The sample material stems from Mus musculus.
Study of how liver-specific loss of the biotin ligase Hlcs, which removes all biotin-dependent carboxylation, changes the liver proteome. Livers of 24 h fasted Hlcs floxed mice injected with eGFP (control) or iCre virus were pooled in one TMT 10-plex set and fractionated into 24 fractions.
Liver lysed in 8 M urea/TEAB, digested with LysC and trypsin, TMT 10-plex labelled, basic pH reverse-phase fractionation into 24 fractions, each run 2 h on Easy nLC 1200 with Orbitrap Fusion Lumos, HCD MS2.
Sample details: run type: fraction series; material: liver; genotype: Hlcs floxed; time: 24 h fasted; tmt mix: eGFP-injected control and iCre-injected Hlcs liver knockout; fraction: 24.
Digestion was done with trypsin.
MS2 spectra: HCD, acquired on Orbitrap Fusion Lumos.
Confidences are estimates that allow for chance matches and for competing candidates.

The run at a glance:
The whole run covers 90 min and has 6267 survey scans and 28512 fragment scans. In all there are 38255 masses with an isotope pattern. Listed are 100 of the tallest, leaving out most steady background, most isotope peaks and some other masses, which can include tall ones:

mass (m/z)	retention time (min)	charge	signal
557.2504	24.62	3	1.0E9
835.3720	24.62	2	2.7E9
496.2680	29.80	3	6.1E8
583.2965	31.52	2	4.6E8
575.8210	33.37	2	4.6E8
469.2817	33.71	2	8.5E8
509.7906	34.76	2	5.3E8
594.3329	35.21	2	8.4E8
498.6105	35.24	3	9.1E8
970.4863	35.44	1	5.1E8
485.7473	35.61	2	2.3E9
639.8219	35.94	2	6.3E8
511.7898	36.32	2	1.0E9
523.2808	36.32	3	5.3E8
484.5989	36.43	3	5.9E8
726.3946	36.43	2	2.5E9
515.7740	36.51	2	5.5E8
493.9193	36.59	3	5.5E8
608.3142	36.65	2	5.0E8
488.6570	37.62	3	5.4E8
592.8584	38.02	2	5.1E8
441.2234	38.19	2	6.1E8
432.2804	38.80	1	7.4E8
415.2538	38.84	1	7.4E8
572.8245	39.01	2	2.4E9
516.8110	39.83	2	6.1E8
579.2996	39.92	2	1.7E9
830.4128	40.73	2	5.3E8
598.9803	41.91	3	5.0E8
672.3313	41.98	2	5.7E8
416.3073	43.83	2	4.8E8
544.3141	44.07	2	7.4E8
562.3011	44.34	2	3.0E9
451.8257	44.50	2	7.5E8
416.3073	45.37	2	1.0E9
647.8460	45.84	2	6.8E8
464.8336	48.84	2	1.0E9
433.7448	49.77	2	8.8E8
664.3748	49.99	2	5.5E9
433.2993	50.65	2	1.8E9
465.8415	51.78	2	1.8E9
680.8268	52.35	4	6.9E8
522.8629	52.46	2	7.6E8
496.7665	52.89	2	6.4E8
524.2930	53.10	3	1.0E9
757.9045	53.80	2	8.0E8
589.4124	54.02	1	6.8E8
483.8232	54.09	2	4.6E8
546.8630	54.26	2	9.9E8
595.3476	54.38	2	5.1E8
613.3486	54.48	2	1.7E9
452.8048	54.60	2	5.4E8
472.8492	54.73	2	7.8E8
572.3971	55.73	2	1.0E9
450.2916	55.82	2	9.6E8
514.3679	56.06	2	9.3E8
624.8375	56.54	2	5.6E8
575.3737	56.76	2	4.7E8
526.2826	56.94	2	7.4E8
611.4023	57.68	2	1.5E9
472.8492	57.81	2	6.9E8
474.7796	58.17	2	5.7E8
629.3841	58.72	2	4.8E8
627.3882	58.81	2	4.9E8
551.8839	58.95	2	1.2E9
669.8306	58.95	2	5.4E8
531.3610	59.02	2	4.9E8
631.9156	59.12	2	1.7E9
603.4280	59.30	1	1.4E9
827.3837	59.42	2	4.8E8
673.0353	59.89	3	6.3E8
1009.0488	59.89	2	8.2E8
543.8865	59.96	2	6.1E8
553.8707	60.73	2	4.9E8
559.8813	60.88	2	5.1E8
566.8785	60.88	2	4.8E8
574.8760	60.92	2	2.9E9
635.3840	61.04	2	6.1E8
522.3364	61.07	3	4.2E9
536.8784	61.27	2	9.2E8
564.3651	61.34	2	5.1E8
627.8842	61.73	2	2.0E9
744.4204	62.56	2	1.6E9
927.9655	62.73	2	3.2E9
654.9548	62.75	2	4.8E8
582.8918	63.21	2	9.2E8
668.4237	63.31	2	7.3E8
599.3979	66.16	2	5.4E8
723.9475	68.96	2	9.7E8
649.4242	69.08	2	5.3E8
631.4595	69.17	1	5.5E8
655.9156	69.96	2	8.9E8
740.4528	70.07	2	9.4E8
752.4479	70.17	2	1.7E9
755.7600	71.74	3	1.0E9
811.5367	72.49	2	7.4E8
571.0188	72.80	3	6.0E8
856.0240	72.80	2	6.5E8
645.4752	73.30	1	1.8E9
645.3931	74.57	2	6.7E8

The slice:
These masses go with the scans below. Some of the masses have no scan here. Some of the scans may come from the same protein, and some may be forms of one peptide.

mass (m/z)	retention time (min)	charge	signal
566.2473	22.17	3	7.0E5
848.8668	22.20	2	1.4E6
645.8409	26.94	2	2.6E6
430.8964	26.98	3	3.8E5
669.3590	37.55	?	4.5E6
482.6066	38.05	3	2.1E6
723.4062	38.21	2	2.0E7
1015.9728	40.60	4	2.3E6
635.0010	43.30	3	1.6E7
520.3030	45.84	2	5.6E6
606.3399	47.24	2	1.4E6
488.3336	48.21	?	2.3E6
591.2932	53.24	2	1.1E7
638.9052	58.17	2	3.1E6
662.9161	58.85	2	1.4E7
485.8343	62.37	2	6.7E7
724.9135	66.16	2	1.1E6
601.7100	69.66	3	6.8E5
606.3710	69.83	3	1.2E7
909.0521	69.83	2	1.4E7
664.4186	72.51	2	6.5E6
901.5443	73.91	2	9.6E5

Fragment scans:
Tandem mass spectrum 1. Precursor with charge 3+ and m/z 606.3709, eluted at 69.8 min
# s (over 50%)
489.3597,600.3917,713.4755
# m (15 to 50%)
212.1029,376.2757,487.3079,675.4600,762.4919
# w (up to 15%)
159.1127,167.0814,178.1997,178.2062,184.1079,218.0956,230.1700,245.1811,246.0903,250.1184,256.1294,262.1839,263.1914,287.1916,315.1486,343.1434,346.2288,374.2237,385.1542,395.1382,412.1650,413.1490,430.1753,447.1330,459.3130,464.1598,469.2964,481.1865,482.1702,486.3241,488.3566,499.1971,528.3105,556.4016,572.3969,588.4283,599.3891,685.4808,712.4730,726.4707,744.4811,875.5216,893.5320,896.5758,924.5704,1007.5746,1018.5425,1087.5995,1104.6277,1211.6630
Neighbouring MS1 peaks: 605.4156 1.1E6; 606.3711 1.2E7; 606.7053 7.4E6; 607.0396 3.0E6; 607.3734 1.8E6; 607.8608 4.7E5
Fragment matches: y1 +K[TMT6plex] (376.2757), y2 +L (489.3597), y2++ (245.1811), y3 +V (588.4283), y4 +S (675.4600), y5 +S (762.4919), y6 +M (893.5320), y7 +N (1007.5746), y8 +P (1104.6277), b1 +[TMT6plex]-G (287.1916), b2 +S (374.2237), b3 +I (487.3079), b4 +L (600.3917), b5 +I (713.4755), b7 +PN (924.5704), y5-H2O (744.4811), y6-H2O (875.5216), y8-NH3 (1087.5995), b3-H2O (469.2964), b10-H2O (1211.6630), a2 (346.2288), a3 (459.3130), a4 (572.3969), a5 (685.4808), a7 (896.5758), int. PN-CO (184.1079), int. PN (212.1029), int. NM-CO (218.0956), int. NM (246.0903), int. PNM (343.1434), int. PNMS (430.1753), intact tag (230.1700)
Likeliest peptide: [TMT6plex]-GSILIPNMSSVLK[TMT6plex]
Probability correct: 99%
Other possibilities: nothing close
From: Cytochrome P450 2D10 (Cyp2d10, P24456)

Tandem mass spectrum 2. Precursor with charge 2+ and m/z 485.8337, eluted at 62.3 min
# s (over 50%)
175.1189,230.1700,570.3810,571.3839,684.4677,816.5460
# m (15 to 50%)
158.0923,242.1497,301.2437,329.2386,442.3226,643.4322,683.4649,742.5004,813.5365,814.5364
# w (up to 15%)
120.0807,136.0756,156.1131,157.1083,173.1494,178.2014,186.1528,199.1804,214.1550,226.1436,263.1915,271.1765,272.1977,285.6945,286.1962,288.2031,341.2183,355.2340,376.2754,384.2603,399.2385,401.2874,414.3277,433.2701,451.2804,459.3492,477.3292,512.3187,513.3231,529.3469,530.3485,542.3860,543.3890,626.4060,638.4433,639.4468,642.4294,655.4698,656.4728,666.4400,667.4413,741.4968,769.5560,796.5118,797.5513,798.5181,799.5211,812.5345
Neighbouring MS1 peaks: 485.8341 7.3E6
Fragment matches: y1 +R (175.1189), y2 +I (288.2031), y3 +L (401.2874), y5 +AG (529.3469), y6 +L (642.4294), b1 +[TMT6plex]-V (329.2386), b2 +L (442.3226), b4 +AG (570.3810), b5 +L (683.4649), y1-H2O (157.1083), y1-NH3 (158.0923), y2-NH3 (271.1765), y3-NH3 (384.2603), y5-NH3 (512.3187), a1 (301.2437), a2 (414.3277), a4 (542.3860), a5 (655.4698), int. LAG (242.1497), int. LAGL (355.2340), intact tag (230.1700)
Likeliest peptide: [TMT6plex]-VLAGLIR
Probability correct: 95%
Other possibilities: nothing close
From: Rotatin (Rttn, Q8R4Y8)

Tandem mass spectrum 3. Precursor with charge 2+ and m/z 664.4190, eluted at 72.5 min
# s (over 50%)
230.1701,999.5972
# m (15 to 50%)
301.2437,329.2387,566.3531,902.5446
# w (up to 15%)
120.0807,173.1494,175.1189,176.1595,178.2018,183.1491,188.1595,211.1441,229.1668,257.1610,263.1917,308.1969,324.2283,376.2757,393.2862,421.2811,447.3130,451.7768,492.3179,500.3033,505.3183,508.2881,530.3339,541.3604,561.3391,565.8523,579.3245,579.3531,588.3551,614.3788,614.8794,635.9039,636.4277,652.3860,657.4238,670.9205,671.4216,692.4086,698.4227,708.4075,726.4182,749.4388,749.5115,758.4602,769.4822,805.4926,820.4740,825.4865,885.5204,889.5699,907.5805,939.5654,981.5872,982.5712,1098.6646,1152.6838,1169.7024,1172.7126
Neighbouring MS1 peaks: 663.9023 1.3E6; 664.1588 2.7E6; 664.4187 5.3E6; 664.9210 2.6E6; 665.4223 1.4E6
Fragment matches: y1 +R (175.1189), y4 +SFV (508.2881), y5 +A (579.3245), y6 +I (692.4086), y7 +L (805.4926), y8 +P (902.5446), y8++ (451.7768), y9 +P (999.5972), y9++ (500.3033), b1 +[TMT6plex]-V (329.2387), b4 +PPL (636.4277), b5 +I (749.5115), b7 +AS (907.5805), y2-NH3 (257.1610), y8-NH3 (885.5204), y9-H2O (981.5872), y9-NH3 (982.5712), b7-H2O (889.5699), a1 (301.2437), int. PL-CO (183.1491), int. PL (211.1441), int. PPL (308.1969), int. PLI (324.2283), int. PPLI (421.2811), int. PPLIA (492.3179), int. PPLIAS (579.3531), Imm-F (120.0807), intact tag (230.1701)
Likeliest peptide: [TMT6plex]-VPPLIASFVR
Probability correct: 99%
Other possibilities: nothing close
From: Glutathione S-transferase omega-1 (Gsto1, O09131)

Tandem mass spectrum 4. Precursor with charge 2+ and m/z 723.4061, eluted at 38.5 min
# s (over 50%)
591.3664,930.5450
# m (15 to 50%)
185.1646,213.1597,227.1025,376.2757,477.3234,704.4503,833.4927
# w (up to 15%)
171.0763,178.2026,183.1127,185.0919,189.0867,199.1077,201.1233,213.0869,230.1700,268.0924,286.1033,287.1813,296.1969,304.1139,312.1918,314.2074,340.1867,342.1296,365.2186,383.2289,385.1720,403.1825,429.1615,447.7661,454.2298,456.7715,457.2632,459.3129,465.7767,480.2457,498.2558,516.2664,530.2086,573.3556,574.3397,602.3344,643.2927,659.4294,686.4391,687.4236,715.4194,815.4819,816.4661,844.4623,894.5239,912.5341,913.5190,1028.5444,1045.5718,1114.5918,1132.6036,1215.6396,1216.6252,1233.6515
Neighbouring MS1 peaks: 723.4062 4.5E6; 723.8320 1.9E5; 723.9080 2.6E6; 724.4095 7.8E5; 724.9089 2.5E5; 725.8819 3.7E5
Fragment matches: y1 +K[TMT6plex] (376.2757), y2 +T (477.3234), y3 +N (591.3664), y4 +I (704.4503), y5 +E (833.4927), y6 +P (930.5450), y6++ (465.7767), y7 +D (1045.5718), y8 +S (1132.6036), y9 +T (1233.6515), b2 +LV (213.1597), b3 +T (314.2074), b5 +SD (516.2664), y2-H2O (459.3129), y3-H2O (573.3556), y3-NH3 (574.3397), y4-H2O (686.4391), y4-NH3 (687.4236), y5-H2O (815.4819), y5-NH3 (816.4661), y6-H2O (912.5341), y6-NH3 (913.5190), y6-H2O++ (456.7715), y6-NH3++ (457.2632), y7-NH3 (1028.5444), y8-H2O (1114.5918), y9-H2O (1215.6396), y9-NH3 (1216.6252), b3-H2O (296.1969), b4-H2O (383.2289), b5-H2O (498.2558), a2 (185.1646), int. TS-H2O (171.0763), int. VT-H2O (183.1127), int. DP-CO (185.0919), int. TS (189.0867), int. PE-CO (199.1077), int. VT (201.1233), int. DP (213.0869), int. PE (227.1025), int. TSD-H2O (286.1033), int. TSD (304.1139), int. PEI (340.1867), int. DPE (342.1296), int. VTSD (403.1825), int. SDPE (429.1615), int. PEIN (454.2298), intact tag (230.1700)
Likeliest peptide: LVTSDPEINTK[TMT6plex]
Probability correct: 99%
Other possibilities: nothing close
From: Nuclear migration protein nudC (Nudc, O35685)

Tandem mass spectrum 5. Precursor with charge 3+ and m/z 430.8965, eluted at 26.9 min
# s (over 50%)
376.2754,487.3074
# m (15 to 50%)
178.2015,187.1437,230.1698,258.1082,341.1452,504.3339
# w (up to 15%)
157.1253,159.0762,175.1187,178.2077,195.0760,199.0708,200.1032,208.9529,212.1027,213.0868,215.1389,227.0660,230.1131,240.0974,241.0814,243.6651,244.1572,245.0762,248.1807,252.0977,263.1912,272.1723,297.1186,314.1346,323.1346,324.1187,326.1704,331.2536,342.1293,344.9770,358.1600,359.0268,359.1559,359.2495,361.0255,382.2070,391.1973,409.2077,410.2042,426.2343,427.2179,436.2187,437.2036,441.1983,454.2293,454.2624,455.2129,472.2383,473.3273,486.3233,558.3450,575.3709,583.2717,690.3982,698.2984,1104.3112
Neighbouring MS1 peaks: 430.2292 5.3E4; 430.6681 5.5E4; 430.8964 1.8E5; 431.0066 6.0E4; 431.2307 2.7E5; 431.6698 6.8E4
Fragment matches: y1 +K[TMT6plex] (376.2754), y2 +Q (504.3339), y3 +A (575.3709), y4 +D (690.3982), b2 +QE (258.1082), b3 +T (359.1559), b4 +I (472.2383), y1-NH3 (359.2495), y2-H2O (486.3233), y2-NH3 (487.3074), y2-NH3++ (244.1572), y3-NH3 (558.3450), b2-H2O (240.0974), b2-NH3 (241.0814), b3-H2O (341.1452), b3-NH3 (342.1293), b4-H2O (454.2293), b4-NH3 (455.2129), b5-H2O (583.2717), b6-H2O (698.2984), a2 (230.1131), int. TI-CO (187.1437), int. AQ (200.1032), int. TI (215.1389), int. ED-H2O (227.0660), int. ED (245.0762), int. IED (358.1600), intact tag (230.1698)
Likeliest peptide: QETIEDAQK[TMT6plex]
Probability correct: 99%
Other possibilities: nothing close
From: Caspase-8 (Casp8, O89110)

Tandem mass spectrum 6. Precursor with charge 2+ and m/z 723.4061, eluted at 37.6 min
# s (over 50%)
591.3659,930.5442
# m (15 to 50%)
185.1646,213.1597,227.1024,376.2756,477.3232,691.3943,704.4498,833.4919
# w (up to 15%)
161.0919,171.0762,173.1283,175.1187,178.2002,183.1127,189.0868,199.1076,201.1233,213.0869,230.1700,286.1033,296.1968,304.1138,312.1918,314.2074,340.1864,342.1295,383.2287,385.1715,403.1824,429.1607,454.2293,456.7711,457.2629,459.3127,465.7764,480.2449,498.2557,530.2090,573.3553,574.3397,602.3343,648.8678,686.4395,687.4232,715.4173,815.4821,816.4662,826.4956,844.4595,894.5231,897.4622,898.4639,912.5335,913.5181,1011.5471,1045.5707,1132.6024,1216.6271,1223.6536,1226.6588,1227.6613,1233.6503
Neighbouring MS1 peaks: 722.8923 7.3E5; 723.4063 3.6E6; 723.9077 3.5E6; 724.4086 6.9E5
Same precursor as scan 4. The peaks in common include that scan's y3, y4, y5, y6, y6++, y7, y8 and y9.
Fragment matches: y1 +K[TMT6plex] (376.2756), y2 +T (477.3232), y3 +N (591.3659), y4 +I (704.4498), y5 +E (833.4919), y6 +P (930.5442), y6++ (465.7764), y7 +D (1045.5707), y8 +S (1132.6024), y9 +T (1233.6503), b2 +LV (213.1597), b3 +T (314.2074), y2-H2O (459.3127), y3-H2O (573.3553), y3-NH3 (574.3397), y4-H2O (686.4395), y4-NH3 (687.4232), y5-H2O (815.4821), y5-NH3 (816.4662), y6-H2O (912.5335), y6-NH3 (913.5181), y6-H2O++ (456.7711), y6-NH3++ (457.2629), y9-NH3 (1216.6271), b3-H2O (296.1968), b4-H2O (383.2287), b5-H2O (498.2557), a2 (185.1646), int. TS-CO (161.0919), int. TS-H2O (171.0762), int. VT-CO (173.1283), int. VT-H2O (183.1127), int. TS (189.0868), int. PE-CO (199.1076), int. VT (201.1233), int. DP (213.0869), int. PE (227.1024), int. TSD-H2O (286.1033), int. TSD (304.1138), int. PEI (340.1864), int. DPE (342.1295), int. VTSD (403.1824), int. SDPE (429.1607), int. PEIN (454.2293), intact tag (230.1700)
Likeliest peptide: LVTSDPEINTK[TMT6plex]
Probability correct: 99%
Other possibilities: nothing close
From: Nuclear migration protein nudC (Nudc, O35685)

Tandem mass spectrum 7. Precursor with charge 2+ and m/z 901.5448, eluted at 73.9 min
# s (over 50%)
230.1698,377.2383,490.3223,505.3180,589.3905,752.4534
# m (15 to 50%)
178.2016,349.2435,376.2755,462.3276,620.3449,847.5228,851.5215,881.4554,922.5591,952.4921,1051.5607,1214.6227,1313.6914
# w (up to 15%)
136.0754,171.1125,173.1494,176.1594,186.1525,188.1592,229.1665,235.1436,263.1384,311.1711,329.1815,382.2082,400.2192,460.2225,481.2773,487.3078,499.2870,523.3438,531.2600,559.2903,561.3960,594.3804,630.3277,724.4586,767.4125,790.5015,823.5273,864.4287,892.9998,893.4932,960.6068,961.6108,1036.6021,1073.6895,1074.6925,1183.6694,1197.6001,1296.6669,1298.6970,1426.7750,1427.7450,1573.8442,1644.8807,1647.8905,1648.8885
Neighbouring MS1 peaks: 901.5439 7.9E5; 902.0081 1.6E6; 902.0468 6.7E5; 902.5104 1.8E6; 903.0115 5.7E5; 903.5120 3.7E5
Fragment matches: y1 +K[TMT6plex] (376.2755), y2 +F (523.3438), y3 +A (594.3804), y5 +PV (790.5015), y6 +G (847.5228), y7 +L (960.6068), y8 +L (1073.6895), b2 +VA (171.1125), b6 (499.2870), b7 +M (630.3277), b6-H2O (481.2773), intact tag (230.1698)
Likeliest peptide: VAVASAMVLLGPVAFK[TMT6plex]
Probability correct: 90%
Other possibilities: nothing close
From: Molybdenum cofactor biosynthesis protein 1 (Mocs1, Q5RKZ7)

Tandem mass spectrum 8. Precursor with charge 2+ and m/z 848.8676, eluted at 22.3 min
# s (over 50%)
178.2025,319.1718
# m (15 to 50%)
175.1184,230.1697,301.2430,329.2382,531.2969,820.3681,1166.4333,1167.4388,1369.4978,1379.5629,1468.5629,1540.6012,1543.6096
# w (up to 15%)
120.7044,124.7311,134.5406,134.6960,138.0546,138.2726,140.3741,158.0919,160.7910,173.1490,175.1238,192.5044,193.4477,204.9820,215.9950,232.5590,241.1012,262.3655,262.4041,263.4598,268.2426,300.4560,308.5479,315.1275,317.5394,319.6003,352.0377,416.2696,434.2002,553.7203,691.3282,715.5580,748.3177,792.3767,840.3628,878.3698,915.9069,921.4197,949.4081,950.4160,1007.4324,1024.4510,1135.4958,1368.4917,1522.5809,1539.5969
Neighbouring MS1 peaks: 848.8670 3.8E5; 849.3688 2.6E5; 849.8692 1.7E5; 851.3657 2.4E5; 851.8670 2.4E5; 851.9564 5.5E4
Fragment matches: y1 +R (175.1184), y3 +GS (319.1718), y4 +D (434.2002), y7 +GQE (748.3177), y10 +C[Carbamidomethyl]EE (1166.4333), y12 +SD (1368.4917), b1 +[TMT6plex]-V (329.2382), b2 +S (416.2696), b3 +D (531.2969), b4 +C[Carbamidomethyl] (691.3282), b5 +E (820.3681), b6 +E (949.4081), y1-NH3 (158.0919), a1 (301.2430), a5 (792.3767), a6 (921.4197), int. EGQ (315.1275), intact tag (230.1697)
Likeliest peptide: [TMT6plex]-VSDC[Carbamidomethyl]EEGQEDGSR
Probability correct: 99%
Other possibilities: nothing close
From: Gene model 561, (NCBI) (Smim26, Q3V460)

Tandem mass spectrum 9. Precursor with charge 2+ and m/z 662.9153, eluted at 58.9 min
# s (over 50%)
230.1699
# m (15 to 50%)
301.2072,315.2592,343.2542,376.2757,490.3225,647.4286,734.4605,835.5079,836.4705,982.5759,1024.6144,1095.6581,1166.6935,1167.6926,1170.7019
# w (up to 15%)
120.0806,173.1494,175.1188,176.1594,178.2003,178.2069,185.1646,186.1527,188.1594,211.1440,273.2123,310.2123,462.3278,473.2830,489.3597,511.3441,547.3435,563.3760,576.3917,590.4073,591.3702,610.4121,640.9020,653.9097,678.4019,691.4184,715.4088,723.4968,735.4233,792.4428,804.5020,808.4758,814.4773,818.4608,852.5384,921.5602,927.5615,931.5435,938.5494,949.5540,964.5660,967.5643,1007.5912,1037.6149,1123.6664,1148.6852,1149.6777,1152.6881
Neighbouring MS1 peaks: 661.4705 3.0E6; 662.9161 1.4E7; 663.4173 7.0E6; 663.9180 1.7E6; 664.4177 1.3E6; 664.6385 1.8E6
Fragment matches: y1 +K[TMT6plex] (376.2757), y2 +I (489.3597), y3 +T (590.4073), y4 +G (647.4286), y5 +S (734.4605), y6 +T (835.5079), y7 +F (982.5759), b1 +[TMT6plex]-L (343.2542), b2 +F (490.3225), b3 +T (591.3702), b4 +S (678.4019), b5 +G (735.4233), b6 +T (836.4705), b7 +I (949.5540), y7-H2O (964.5660), b6-H2O (818.4608), b7-H2O (931.5435), a1 (315.2592), a2 (462.3278), a3 (563.3760), a6 (808.4758), a7 (921.5602), parent-H2O++ (653.9097), Imm-F (120.0806), intact tag (230.1699)
Likeliest peptide: [TMT6plex]-LFTSGTIK[TMT6plex]
Probability correct: 99%
Other possibilities: nothing close
From: 1-acyl-sn-glycerol-3-phosphate acyltransferase beta (Agpat2, Q8K3K7)

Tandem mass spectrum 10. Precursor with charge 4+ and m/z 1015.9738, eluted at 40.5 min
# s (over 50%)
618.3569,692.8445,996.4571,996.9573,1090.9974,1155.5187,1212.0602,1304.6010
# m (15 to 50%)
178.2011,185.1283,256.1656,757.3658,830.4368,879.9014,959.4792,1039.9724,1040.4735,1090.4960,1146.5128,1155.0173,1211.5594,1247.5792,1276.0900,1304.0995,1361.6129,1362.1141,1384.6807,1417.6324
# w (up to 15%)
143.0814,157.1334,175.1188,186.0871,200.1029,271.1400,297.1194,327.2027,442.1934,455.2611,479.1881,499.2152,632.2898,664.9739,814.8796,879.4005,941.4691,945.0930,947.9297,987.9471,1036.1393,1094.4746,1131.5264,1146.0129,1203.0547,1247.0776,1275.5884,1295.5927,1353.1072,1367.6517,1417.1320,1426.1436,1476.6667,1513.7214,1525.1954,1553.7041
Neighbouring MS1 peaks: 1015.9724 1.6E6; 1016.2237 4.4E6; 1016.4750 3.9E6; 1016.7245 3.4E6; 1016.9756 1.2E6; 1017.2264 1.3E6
Fragment matches: y1 +R (175.1188), y6 (618.3569), y8 +PD (830.4368), y9 +E (959.4792), y11 +GD (1131.5264), y13 +PR (1384.6807), y13++ (692.8445), y14 +E (1513.7214), y14++ (757.3658), y15++ +D (814.8796), y16++ +E (879.4005), y17++ +H (947.9297), y17+++ (632.2898), y18++ +P (996.4571), y19++ +S (1039.9724), y20++ +T (1090.4960), y21++ +E (1155.0173), y22++ +L (1211.5594), y23++ +A (1247.0776), y24++ +G (1275.5884), y25++ +G (1304.0995), y26++ +D (1361.6129), b2 +LA (185.1283), b3 +A (256.1656), b4 +A (327.2027), b5 +Q (455.2611), y9-H2O (941.4691), y13-NH3 (1367.6517), y18-NH3++ (987.9471), y21-H2O++ (1146.0129), y21-NH3++ (1146.5128), y22-NH3++ (1203.0547), y25-NH3++ (1295.5927), y26-NH3++ (1353.1072), y27-NH3++ (1417.1320), a2 (157.1334), int. AA (143.0814), int. QG (186.0871), int. AQ (200.1029), int. AAQ (271.1400), int. PTQD (442.1934), int. PHED (479.1881), int. PTQDG (499.2152), y16++ iso1 (879.9014), y18++ iso1 (996.9573), y19++ iso1 (1040.4735), y20++ iso1 (1090.9974), y21++ iso1 (1155.5187), y22++ iso1 (1212.0602), y23++ iso1 (1247.5792), y24++ iso1 (1276.0900), y25++ iso1 (1304.6010), y26++ iso1 (1362.1141), y27-NH3++ iso1 (1417.6324)
Likeliest peptide: LAAAQGQTSQGPTQDGGALETSPHEDEPRGDEPDVASVSR
Probability correct: 99%
Other possibilities: nothing close
From: Elongation factor-like GTPase 1 (Efl1, Q8C0D5)

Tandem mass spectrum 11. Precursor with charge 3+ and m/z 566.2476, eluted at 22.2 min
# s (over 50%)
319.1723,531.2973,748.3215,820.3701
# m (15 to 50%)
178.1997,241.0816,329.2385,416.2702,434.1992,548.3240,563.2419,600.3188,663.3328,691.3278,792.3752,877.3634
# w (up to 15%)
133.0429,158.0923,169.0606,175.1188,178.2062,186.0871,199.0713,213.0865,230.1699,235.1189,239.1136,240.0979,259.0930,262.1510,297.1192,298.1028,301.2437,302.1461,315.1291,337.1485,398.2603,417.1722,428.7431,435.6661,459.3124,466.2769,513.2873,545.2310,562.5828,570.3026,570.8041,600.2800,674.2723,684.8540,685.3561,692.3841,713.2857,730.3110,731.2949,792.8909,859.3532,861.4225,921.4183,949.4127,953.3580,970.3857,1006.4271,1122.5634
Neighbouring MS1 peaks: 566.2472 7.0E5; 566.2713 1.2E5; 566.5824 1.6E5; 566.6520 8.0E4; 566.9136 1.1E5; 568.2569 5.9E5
Same neutral mass as scan 8, in a different charge state and at about the same time. Recurring here: that scan's b3, b4, b5, b6, y1, y3, y4 and y7.
Fragment matches: y1 +R (175.1188), y2 +S (262.1510), y3 +G (319.1723), y4 +D (434.1992), y5 +E (563.2419), y7 +GQ (748.3215), y8 +E (877.3634), b1 +[TMT6plex]-V (329.2385), b2 +S (416.2702), b3 +D (531.2973), b4 +C[Carbamidomethyl] (691.3278), b5 +E (820.3701), b6 +E (949.4127), b7 +G (1006.4271), y1-NH3 (158.0923), y3-NH3 (302.1461), y4-NH3 (417.1722), y5-H2O (545.2310), y6-NH3 (674.2723), y6-H2O++ (337.1485), y7-H2O (730.3110), y7-NH3 (731.2949), y8-H2O (859.3532), b2-H2O (398.2603), b3-H2O (513.2873), a1 (301.2437), a4 (663.3328), a5 (792.3752), a6 (921.4183), int. GQ (186.0871), int. EE-H2O (241.0816), int. EE (259.0930), int. EGQ-H2O (297.1192), int. EGQ (315.1291), Imm-C(cam) (133.0429), intact tag (230.1699)
Likeliest peptide: [TMT6plex]-VSDC[Carbamidomethyl]EEGQEDGSR
Probability correct: 99%
Other possibilities: nothing close
From: Gene model 561, (NCBI) (Smim26, Q3V460)

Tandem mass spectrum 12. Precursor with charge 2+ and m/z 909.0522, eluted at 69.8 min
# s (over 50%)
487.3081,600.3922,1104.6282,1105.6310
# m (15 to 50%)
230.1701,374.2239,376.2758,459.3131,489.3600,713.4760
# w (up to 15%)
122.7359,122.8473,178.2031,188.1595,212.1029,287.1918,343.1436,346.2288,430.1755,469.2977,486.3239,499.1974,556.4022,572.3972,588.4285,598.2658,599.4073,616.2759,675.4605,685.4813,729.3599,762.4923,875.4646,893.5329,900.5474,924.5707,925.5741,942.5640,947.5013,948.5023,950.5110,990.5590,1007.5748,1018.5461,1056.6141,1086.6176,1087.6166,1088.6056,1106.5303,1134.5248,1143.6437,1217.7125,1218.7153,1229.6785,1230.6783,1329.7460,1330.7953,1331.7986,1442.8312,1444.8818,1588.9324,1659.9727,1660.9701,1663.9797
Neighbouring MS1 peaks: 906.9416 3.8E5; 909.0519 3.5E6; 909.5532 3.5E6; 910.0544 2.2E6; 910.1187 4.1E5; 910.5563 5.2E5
The same neutral mass as scan 1, at another charge and at about the same time. The peaks in common include scan 1's y1, y2, y3, y4, y5, y6, y7 and y8.
Fragment matches: y1 +K[TMT6plex] (376.2758), y2 +L (489.3600), y3 +V (588.4285), y4 +S (675.4605), y5 +S (762.4923), y6 +M (893.5329), y7 +N (1007.5748), y8 +P (1104.6282), y9 +I (1217.7125), y10 +L (1330.7953), b1 +[TMT6plex]-G (287.1918), b2 +S (374.2239), b3 +I (487.3081), b4 +L (600.3922), b5 +I (713.4760), b7 +PN (924.5707), b10 +MSS (1229.6785), y8-H2O (1086.6176), b3-H2O (469.2977), a2 (346.2288), a3 (459.3131), a4 (572.3972), a5 (685.4813), parent-NH3++ (900.5474), int. PN (212.1029), int. PNM (343.1436), int. PNMS (430.1755), int. PNMSSV (616.2759), intact tag (230.1701)
Likeliest peptide: [TMT6plex]-GSILIPNMSSVLK[TMT6plex]
Probability correct: 99%
Other possibilities: nothing close
From: Cytochrome P450 2D10 (Cyp2d10, P24456)

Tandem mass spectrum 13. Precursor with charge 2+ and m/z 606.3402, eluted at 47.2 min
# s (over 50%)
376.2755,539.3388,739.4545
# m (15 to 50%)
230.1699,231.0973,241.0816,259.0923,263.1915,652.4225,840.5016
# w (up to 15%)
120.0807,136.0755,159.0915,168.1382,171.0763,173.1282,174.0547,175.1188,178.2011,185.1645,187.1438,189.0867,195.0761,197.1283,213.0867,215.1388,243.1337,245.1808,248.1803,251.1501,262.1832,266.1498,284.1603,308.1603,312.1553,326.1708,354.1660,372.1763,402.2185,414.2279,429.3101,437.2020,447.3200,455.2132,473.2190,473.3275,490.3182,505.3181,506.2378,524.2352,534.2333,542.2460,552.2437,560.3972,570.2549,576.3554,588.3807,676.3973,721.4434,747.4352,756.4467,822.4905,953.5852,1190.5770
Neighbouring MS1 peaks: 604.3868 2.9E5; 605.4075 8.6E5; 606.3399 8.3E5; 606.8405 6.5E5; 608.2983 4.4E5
Fragment matches: y1 +K[TMT6plex] (376.2755), y2 +Y (539.3388), y3 +I (652.4225), y4 +S (739.4545), y5 +T (840.5016), y6 +I (953.5852), b2 +EE (259.0923), b3 +I (372.1763), b4 +T (473.2190), y4-H2O (721.4434), y5-H2O (822.4905), b2-H2O (241.0816), b3-H2O (354.1660), b4-H2O (455.2132), b5-H2O (542.2460), a2 (231.0973), int. TS-H2O (171.0763), int. IT-CO (187.1438), int. TS (189.0867), int. IT-H2O (197.1283), int. IT (215.1388), int. EI (243.1337), Imm-Y (136.0755), intact tag (230.1699)
Likeliest peptide: EEITSIYK[TMT6plex]
Probability correct: 99%
Other possibilities: nothing close
From: GPI inositol-deacylase (Pgap1, Q3UUQ7)

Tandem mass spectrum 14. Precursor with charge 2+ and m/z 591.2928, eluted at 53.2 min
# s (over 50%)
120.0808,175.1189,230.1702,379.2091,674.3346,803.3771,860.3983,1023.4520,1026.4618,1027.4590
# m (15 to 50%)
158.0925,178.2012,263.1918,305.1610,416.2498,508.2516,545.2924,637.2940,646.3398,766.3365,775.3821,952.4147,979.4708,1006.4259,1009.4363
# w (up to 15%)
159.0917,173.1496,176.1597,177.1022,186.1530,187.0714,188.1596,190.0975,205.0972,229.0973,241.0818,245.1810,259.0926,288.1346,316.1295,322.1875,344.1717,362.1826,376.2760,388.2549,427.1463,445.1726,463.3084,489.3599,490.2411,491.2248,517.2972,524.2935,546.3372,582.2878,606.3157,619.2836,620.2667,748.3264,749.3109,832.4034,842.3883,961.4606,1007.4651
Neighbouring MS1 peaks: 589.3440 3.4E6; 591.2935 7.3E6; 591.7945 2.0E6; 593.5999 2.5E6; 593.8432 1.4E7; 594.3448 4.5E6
Fragment matches: y1 +R (175.1189), y2 +F (322.1875), y3 +G (379.2091), y4 +E (508.2516), y5 +E (637.2940), y6 +E (766.3365), b1 +[TMT6plex]-W (416.2498), b2 +E (545.2924), b3 +E (674.3346), b4 +E (803.3771), b5 +G (860.3983), b6 +F (1007.4651), y1-NH3 (158.0925), y2-NH3 (305.1610), y3-NH3 (362.1826), y4-H2O (490.2411), y4-NH3 (491.2248), y5-H2O (619.2836), y5-NH3 (620.2667), y6-H2O (748.3264), y6-NH3 (749.3109), b5-H2O (842.3883), a1 (388.2549), a2 (517.2972), a3 (646.3398), a4 (775.3821), a5 (832.4034), a6 (979.4708), parent-H2O++ (582.2878), int. GF-CO (177.1022), int. EG (187.0714), int. GF (205.0972), int. EE-H2O (241.0818), int. EE (259.0926), Imm-F (120.0808), Imm-W (159.0917), intact tag (230.1702)
Likeliest peptide: [TMT6plex]-WEEEGFR
Probability correct: 99%
Other possibilities: nothing close
From: UDP-N-acetylhexosamine pyrophosphorylase-like protein 1 (Uap1l1, Q3TW96)

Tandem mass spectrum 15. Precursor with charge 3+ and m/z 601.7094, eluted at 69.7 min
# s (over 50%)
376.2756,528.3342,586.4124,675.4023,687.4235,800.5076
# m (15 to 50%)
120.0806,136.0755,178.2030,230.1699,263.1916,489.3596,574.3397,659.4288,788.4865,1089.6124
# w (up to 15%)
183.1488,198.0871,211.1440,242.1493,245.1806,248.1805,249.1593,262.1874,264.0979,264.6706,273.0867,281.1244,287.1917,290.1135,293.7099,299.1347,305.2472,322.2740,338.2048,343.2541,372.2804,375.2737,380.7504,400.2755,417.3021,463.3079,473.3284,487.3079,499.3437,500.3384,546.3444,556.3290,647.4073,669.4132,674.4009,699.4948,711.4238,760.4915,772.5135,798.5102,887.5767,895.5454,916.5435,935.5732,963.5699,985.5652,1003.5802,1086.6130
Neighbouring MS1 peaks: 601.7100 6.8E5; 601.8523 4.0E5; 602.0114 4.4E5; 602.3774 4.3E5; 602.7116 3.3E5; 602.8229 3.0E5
Fragment matches: y1 +K[TMT6plex] (376.2756), y2 +L (489.3596), y2++ (245.1806), y3 +P (586.4124), y3++ (293.7099), y4 +L (699.4948), y6 +ST (887.5767), b1 +[TMT6plex]-G (287.1917), b2 +L (400.2755), b3 +Q (528.3342), b4 +F (675.4023), b5 +I (788.4865), b6 +Q (916.5435), b7 +S (1003.5802), b7-H2O (985.5652), b8-H2O (1086.6130), a2 (372.2804), a3 (500.3384), a4 (647.4073), a5 (760.4915), int. LP-CO (183.1488), int. LP (211.1440), int. LQ (242.1493), Imm-F (120.0806), intact tag (230.1699)
Likeliest peptide: [TMT6plex]-GLQFIQSTLPLK[TMT6plex]
Probability correct: 99%
Other possibilities: nothing close
From: Zinc finger CCCH type containing 7B (Zc3h7b, F8VPP8)

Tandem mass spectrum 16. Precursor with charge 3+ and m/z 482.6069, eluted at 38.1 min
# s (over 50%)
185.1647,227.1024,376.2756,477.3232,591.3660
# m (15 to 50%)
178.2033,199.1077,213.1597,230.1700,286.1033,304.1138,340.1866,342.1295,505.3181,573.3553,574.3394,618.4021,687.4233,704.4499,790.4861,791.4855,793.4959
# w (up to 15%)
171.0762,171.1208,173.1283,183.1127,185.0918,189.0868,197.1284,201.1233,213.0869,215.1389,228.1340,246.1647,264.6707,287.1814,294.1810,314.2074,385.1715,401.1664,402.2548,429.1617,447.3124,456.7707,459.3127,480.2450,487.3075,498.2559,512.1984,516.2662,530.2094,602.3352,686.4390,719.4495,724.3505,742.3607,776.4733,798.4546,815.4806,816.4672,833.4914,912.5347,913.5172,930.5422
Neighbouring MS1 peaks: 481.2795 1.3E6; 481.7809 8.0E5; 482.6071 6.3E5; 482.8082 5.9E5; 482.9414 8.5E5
Same neutral mass as scan 4, in a different charge state and at about the same time. The peaks in common include that scan's b3, b5, y1, y2, y3, y4, y5 and y6.
Fragment matches: y1 +K[TMT6plex] (376.2756), y2 +T (477.3232), y3 +N (591.3660), y4 +I (704.4499), y5 +E (833.4914), y6 +P (930.5422), b2 +LV (213.1597), b3 +T (314.2074), b5 +SD (516.2662), b7 +PE (742.3607), y2-H2O (459.3127), y3-H2O (573.3553), y3-NH3 (574.3394), y3-H2O++ (287.1814), y4-H2O (686.4390), y4-NH3 (687.4233), y5-H2O (815.4806), y5-NH3 (816.4672), y6-H2O (912.5347), y6-NH3 (913.5172), y6-H2O++ (456.7707), b5-H2O (498.2559), b7-H2O (724.3505), a2 (185.1647), int. TS-H2O (171.0762), int. VT-CO (173.1283), int. VT-H2O (183.1127), int. DP-CO (185.0918), int. TS (189.0868), int. PE-CO (199.1077), int. VT (201.1233), int. DP (213.0869), int. PE (227.1024), int. IN (228.1340), int. TSD-H2O (286.1033), int. TSD (304.1138), int. PEI (340.1866), int. DPE (342.1295), int. TSDP (401.1664), int. SDPE (429.1617), intact tag (230.1700)
Likeliest peptide: LVTSDPEINTK[TMT6plex]
Probability correct: 99%
Other possibilities: nothing close
From: Nuclear migration protein nudC (Nudc, O35685)

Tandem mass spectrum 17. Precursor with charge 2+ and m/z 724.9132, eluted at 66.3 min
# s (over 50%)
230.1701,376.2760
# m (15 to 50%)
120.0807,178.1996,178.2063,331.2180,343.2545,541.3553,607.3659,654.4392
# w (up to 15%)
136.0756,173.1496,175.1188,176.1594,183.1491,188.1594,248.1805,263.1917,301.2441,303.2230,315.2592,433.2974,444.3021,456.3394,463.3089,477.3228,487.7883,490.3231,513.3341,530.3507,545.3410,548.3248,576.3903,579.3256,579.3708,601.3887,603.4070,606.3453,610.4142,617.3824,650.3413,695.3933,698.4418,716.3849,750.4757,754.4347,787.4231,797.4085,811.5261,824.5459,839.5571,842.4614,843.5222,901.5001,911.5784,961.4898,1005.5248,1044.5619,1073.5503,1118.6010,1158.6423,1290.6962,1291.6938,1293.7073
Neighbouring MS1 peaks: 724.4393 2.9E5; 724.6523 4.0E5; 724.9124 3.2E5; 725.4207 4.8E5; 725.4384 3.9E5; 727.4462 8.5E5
Fragment matches: y1 +K[TMT6plex] (376.2760), y3 +GD (548.3248), y4 +F (695.3933), y5 +F (842.4614), y6 +Y (1005.5248), y7 +I (1118.6010), b1 +[TMT6plex]-T (331.2180), b2 +I (444.3021), b3 +Y (607.3659), b4 +F (754.4347), b5 +F (901.5001), b7 +GD (1073.5503), a1 (303.2230), a3 (579.3708), Imm-F (120.0807), Imm-Y (136.0756), intact tag (230.1701)
Likeliest peptide: [TMT6plex]-TIYFFGDK[TMT6plex]
Probability correct: 99%
Other possibilities: nothing close
From: Phosphomannomutase 2 (Pmm2, Q9Z2M7)
Further peaks fit a co-eluting peptide: [TMT6plex]-LFIFHSSLPTAEAPGK[TMT6plex]/3 at m/z 725.09, with y2 (433.2974), b2 (490.3231), y3 (530.3507), y4 (601.3887), b3 (603.4070), b4 (750.4757)

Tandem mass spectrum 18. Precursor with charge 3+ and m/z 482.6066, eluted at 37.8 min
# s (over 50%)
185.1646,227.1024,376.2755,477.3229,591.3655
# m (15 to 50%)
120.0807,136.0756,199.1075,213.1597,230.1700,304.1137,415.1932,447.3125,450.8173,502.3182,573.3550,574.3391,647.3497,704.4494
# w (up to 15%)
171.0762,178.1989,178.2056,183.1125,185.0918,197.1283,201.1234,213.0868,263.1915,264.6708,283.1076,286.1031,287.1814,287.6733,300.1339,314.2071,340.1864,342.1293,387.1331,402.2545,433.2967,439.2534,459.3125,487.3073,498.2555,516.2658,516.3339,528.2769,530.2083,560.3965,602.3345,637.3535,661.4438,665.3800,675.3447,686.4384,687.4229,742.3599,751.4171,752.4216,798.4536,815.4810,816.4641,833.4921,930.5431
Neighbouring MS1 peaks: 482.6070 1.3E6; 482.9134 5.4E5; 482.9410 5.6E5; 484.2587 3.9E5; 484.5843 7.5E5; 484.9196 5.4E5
The same neutral mass as scan 4, in a different charge state. Shared peaks include that scan's b3, b5, y1, y2, y3, y4, y5 and y6.
Fragment matches: y1 +K[TMT6plex] (376.2755), y2 +T (477.3229), y3 +N (591.3655), y4 +I (704.4494), y5 +E (833.4921), y6 +P (930.5431), b2 +LV (213.1597), b3 +T (314.2071), b5 +SD (516.2658), b7 +PE (742.3599), y2-H2O (459.3125), y3-H2O (573.3550), y3-NH3 (574.3391), y3-H2O++ (287.1814), y3-NH3++ (287.6733), y4-H2O (686.4384), y4-NH3 (687.4229), y5-H2O (815.4810), y5-NH3 (816.4641), b5-H2O (498.2555), a2 (185.1646), int. VT-H2O (183.1125), int. DP-CO (185.0918), int. PE-CO (199.1075), int. VT (201.1234), int. DP (213.0868), int. PE (227.1024), int. TSD-H2O (286.1031), int. TSD (304.1137), int. PEI (340.1864), int. DPE (342.1293), intact tag (230.1700)
Likeliest peptide: LVTSDPEINTK[TMT6plex]
Probability correct: 99%
Other possibilities: nothing close
From: Nuclear migration protein nudC (Nudc, O35685)

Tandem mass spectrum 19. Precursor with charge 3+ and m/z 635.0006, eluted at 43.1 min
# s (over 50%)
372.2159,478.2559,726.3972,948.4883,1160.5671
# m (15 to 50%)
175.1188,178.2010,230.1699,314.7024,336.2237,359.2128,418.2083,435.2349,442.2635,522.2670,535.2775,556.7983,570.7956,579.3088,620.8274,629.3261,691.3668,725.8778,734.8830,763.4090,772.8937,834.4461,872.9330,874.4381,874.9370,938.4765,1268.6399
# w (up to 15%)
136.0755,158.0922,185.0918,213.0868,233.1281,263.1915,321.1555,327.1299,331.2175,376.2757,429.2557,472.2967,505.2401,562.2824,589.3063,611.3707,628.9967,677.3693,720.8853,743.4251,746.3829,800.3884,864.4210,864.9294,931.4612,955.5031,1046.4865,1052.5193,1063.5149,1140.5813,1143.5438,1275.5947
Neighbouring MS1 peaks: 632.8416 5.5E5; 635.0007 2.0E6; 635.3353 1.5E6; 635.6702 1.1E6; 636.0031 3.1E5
Fragment matches: y1 +R (175.1188), y3 +PY (435.2349), y4 +S (522.2670), y6 +QI (763.4090), y7 +A (834.4461), y8 +N (948.4883), y9 +D (1063.5149), y10 +P (1160.5671), y11 +D (1275.5947), y13++ +LR (772.8937), b1 +[TMT6plex]-E (359.2128), b2 +L (472.2967), b3++ +R (314.7024), b4 +D (743.4251), b4++ (372.2159), b6 +PD (955.5031), b6++ (478.2559), b7++ +N (535.2775), b8 +A (1140.5813), b8++ (570.7956), b9 +Q (1268.6399), b10++ +I (691.3668), b11++ +S (734.8830), y1-NH3 (158.0922), y2-NH3 (321.1555), y3-NH3 (418.2083), y4-NH3 (505.2401), y6-NH3 (746.3829), y8-NH3 (931.4612), y9-NH3 (1046.4865), y10-NH3 (1143.5438), b3-NH3 (611.3707), b4-NH3 (726.3972), b6-NH3 (938.4765), b7-NH3 (1052.5193), b8-NH3++ (562.2824), b11-H2O++ (725.8778), a1 (331.2175), parent-H2O+++ (628.9967), parent-NH3+++ (629.3261), int. SP (185.0918), int. DP (213.0868), int. PDN (327.1299), Imm-Y (136.0755), intact tag (230.1699)
Likeliest peptide: [TMT6plex]-ELRDPDNAQISPYR
Probability correct: 99%
Other possibilities: nothing close
From: Caspase-8 (Casp8, O89110)

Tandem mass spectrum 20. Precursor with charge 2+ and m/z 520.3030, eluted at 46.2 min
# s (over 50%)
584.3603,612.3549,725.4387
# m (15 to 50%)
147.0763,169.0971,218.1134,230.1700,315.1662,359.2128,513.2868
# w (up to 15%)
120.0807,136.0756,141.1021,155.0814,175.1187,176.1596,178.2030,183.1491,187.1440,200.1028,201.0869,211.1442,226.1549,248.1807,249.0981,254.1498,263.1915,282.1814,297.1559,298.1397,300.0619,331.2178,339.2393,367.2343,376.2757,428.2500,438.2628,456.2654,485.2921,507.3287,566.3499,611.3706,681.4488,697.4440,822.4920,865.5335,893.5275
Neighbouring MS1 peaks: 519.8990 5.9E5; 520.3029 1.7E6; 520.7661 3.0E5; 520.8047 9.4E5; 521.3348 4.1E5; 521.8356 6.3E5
Fragment matches: y1 +Q (147.0763), y2 +A (218.1134), y3 +P (315.1662), y4 +L (428.2500), b1 +[TMT6plex]-E (359.2128), b2 +P (456.2654), b3 +G (513.2868), b4 +V (612.3549), b5 +L (725.4387), b6 +P (822.4920), b7 +A (893.5275), y2-H2O (200.1028), y2-NH3 (201.0869), y3-H2O (297.1559), y3-NH3 (298.1397), a1 (331.2178), a3 (485.2921), a4 (584.3603), a5 (697.4440), a7 (865.5335), int. PA-CO (141.1021), int. PG (155.0814), int. PA (169.0971), int. LP-CO (183.1491), int. LP (211.1442), int. PGV (254.1498), int. LPA (282.1814), int. PGVL (367.2343), intact tag (230.1700)
Likeliest peptide: [TMT6plex]-EPGVLPAQ
Probability correct: 99%
Other possibilities: nothing close
From: 1-acyl-sn-glycerol-3-phosphate acyltransferase beta (Agpat2, Q8K3K7)

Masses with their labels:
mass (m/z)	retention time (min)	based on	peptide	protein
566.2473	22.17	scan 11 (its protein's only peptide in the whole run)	[TMT6plex]-VSDC[Carbamidomethyl]EEGQEDGSR	Smim26 (rests on one peptide)
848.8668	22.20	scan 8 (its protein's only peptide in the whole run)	[TMT6plex]-VSDC[Carbamidomethyl]EEGQEDGSR	Smim26 (rests on one peptide)
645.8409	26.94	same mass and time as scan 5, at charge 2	QETIEDAQK[TMT6plex]	Casp8
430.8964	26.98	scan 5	QETIEDAQK[TMT6plex]	Casp8
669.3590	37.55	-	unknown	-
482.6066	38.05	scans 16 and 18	LVTSDPEINTK[TMT6plex]	Nudc
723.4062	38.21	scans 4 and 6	LVTSDPEINTK[TMT6plex]	Nudc
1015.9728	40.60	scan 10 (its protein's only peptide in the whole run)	LAAAQGQTSQGPTQDGGALETSPHEDEPRGDEPDVASVSR	Efl1 (rests on one peptide)
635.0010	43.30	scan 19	[TMT6plex]-ELRDPDNAQISPYR	Casp8
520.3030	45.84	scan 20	[TMT6plex]-EPGVLPAQ	Agpat2
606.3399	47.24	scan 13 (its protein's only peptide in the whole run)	EEITSIYK[TMT6plex]	Pgap1 (rests on one peptide)
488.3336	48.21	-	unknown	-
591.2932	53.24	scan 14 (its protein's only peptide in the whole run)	[TMT6plex]-WEEEGFR	Uap1l1 (rests on one peptide)
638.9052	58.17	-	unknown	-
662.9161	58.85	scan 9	[TMT6plex]-LFTSGTIK[TMT6plex]	Agpat2
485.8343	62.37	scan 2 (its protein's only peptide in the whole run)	[TMT6plex]-VLAGLIR	Rttn (rests on one peptide)
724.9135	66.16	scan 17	[TMT6plex]-TIYFFGDK[TMT6plex]	Pmm2
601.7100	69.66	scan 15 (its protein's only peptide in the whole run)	[TMT6plex]-GLQFIQSTLPLK[TMT6plex]	Zc3h7b (rests on one peptide)
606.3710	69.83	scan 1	[TMT6plex]-GSILIPNMSSVLK[TMT6plex]	Cyp2d10
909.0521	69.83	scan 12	[TMT6plex]-GSILIPNMSSVLK[TMT6plex]	Cyp2d10
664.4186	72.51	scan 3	[TMT6plex]-VPPLIASFVR	Gsto1
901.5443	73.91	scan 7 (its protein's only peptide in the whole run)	VAVASAMVLLGPVAFK[TMT6plex]	Mocs1 (rests on one peptide)

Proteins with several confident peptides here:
- Scans 5 and 19: 2 peptides of Caspase-8 (Casp8, O89110). These scans cover residues 35-43 and 89-102 of its 480 residues.
- Scans 9 and 20: 2 peptides of 1-acyl-sn-glycerol-3-phosphate acyltransferase beta (Agpat2, Q8K3K7). These scans cover residues 217-224 and 271-278 of its 278 residues.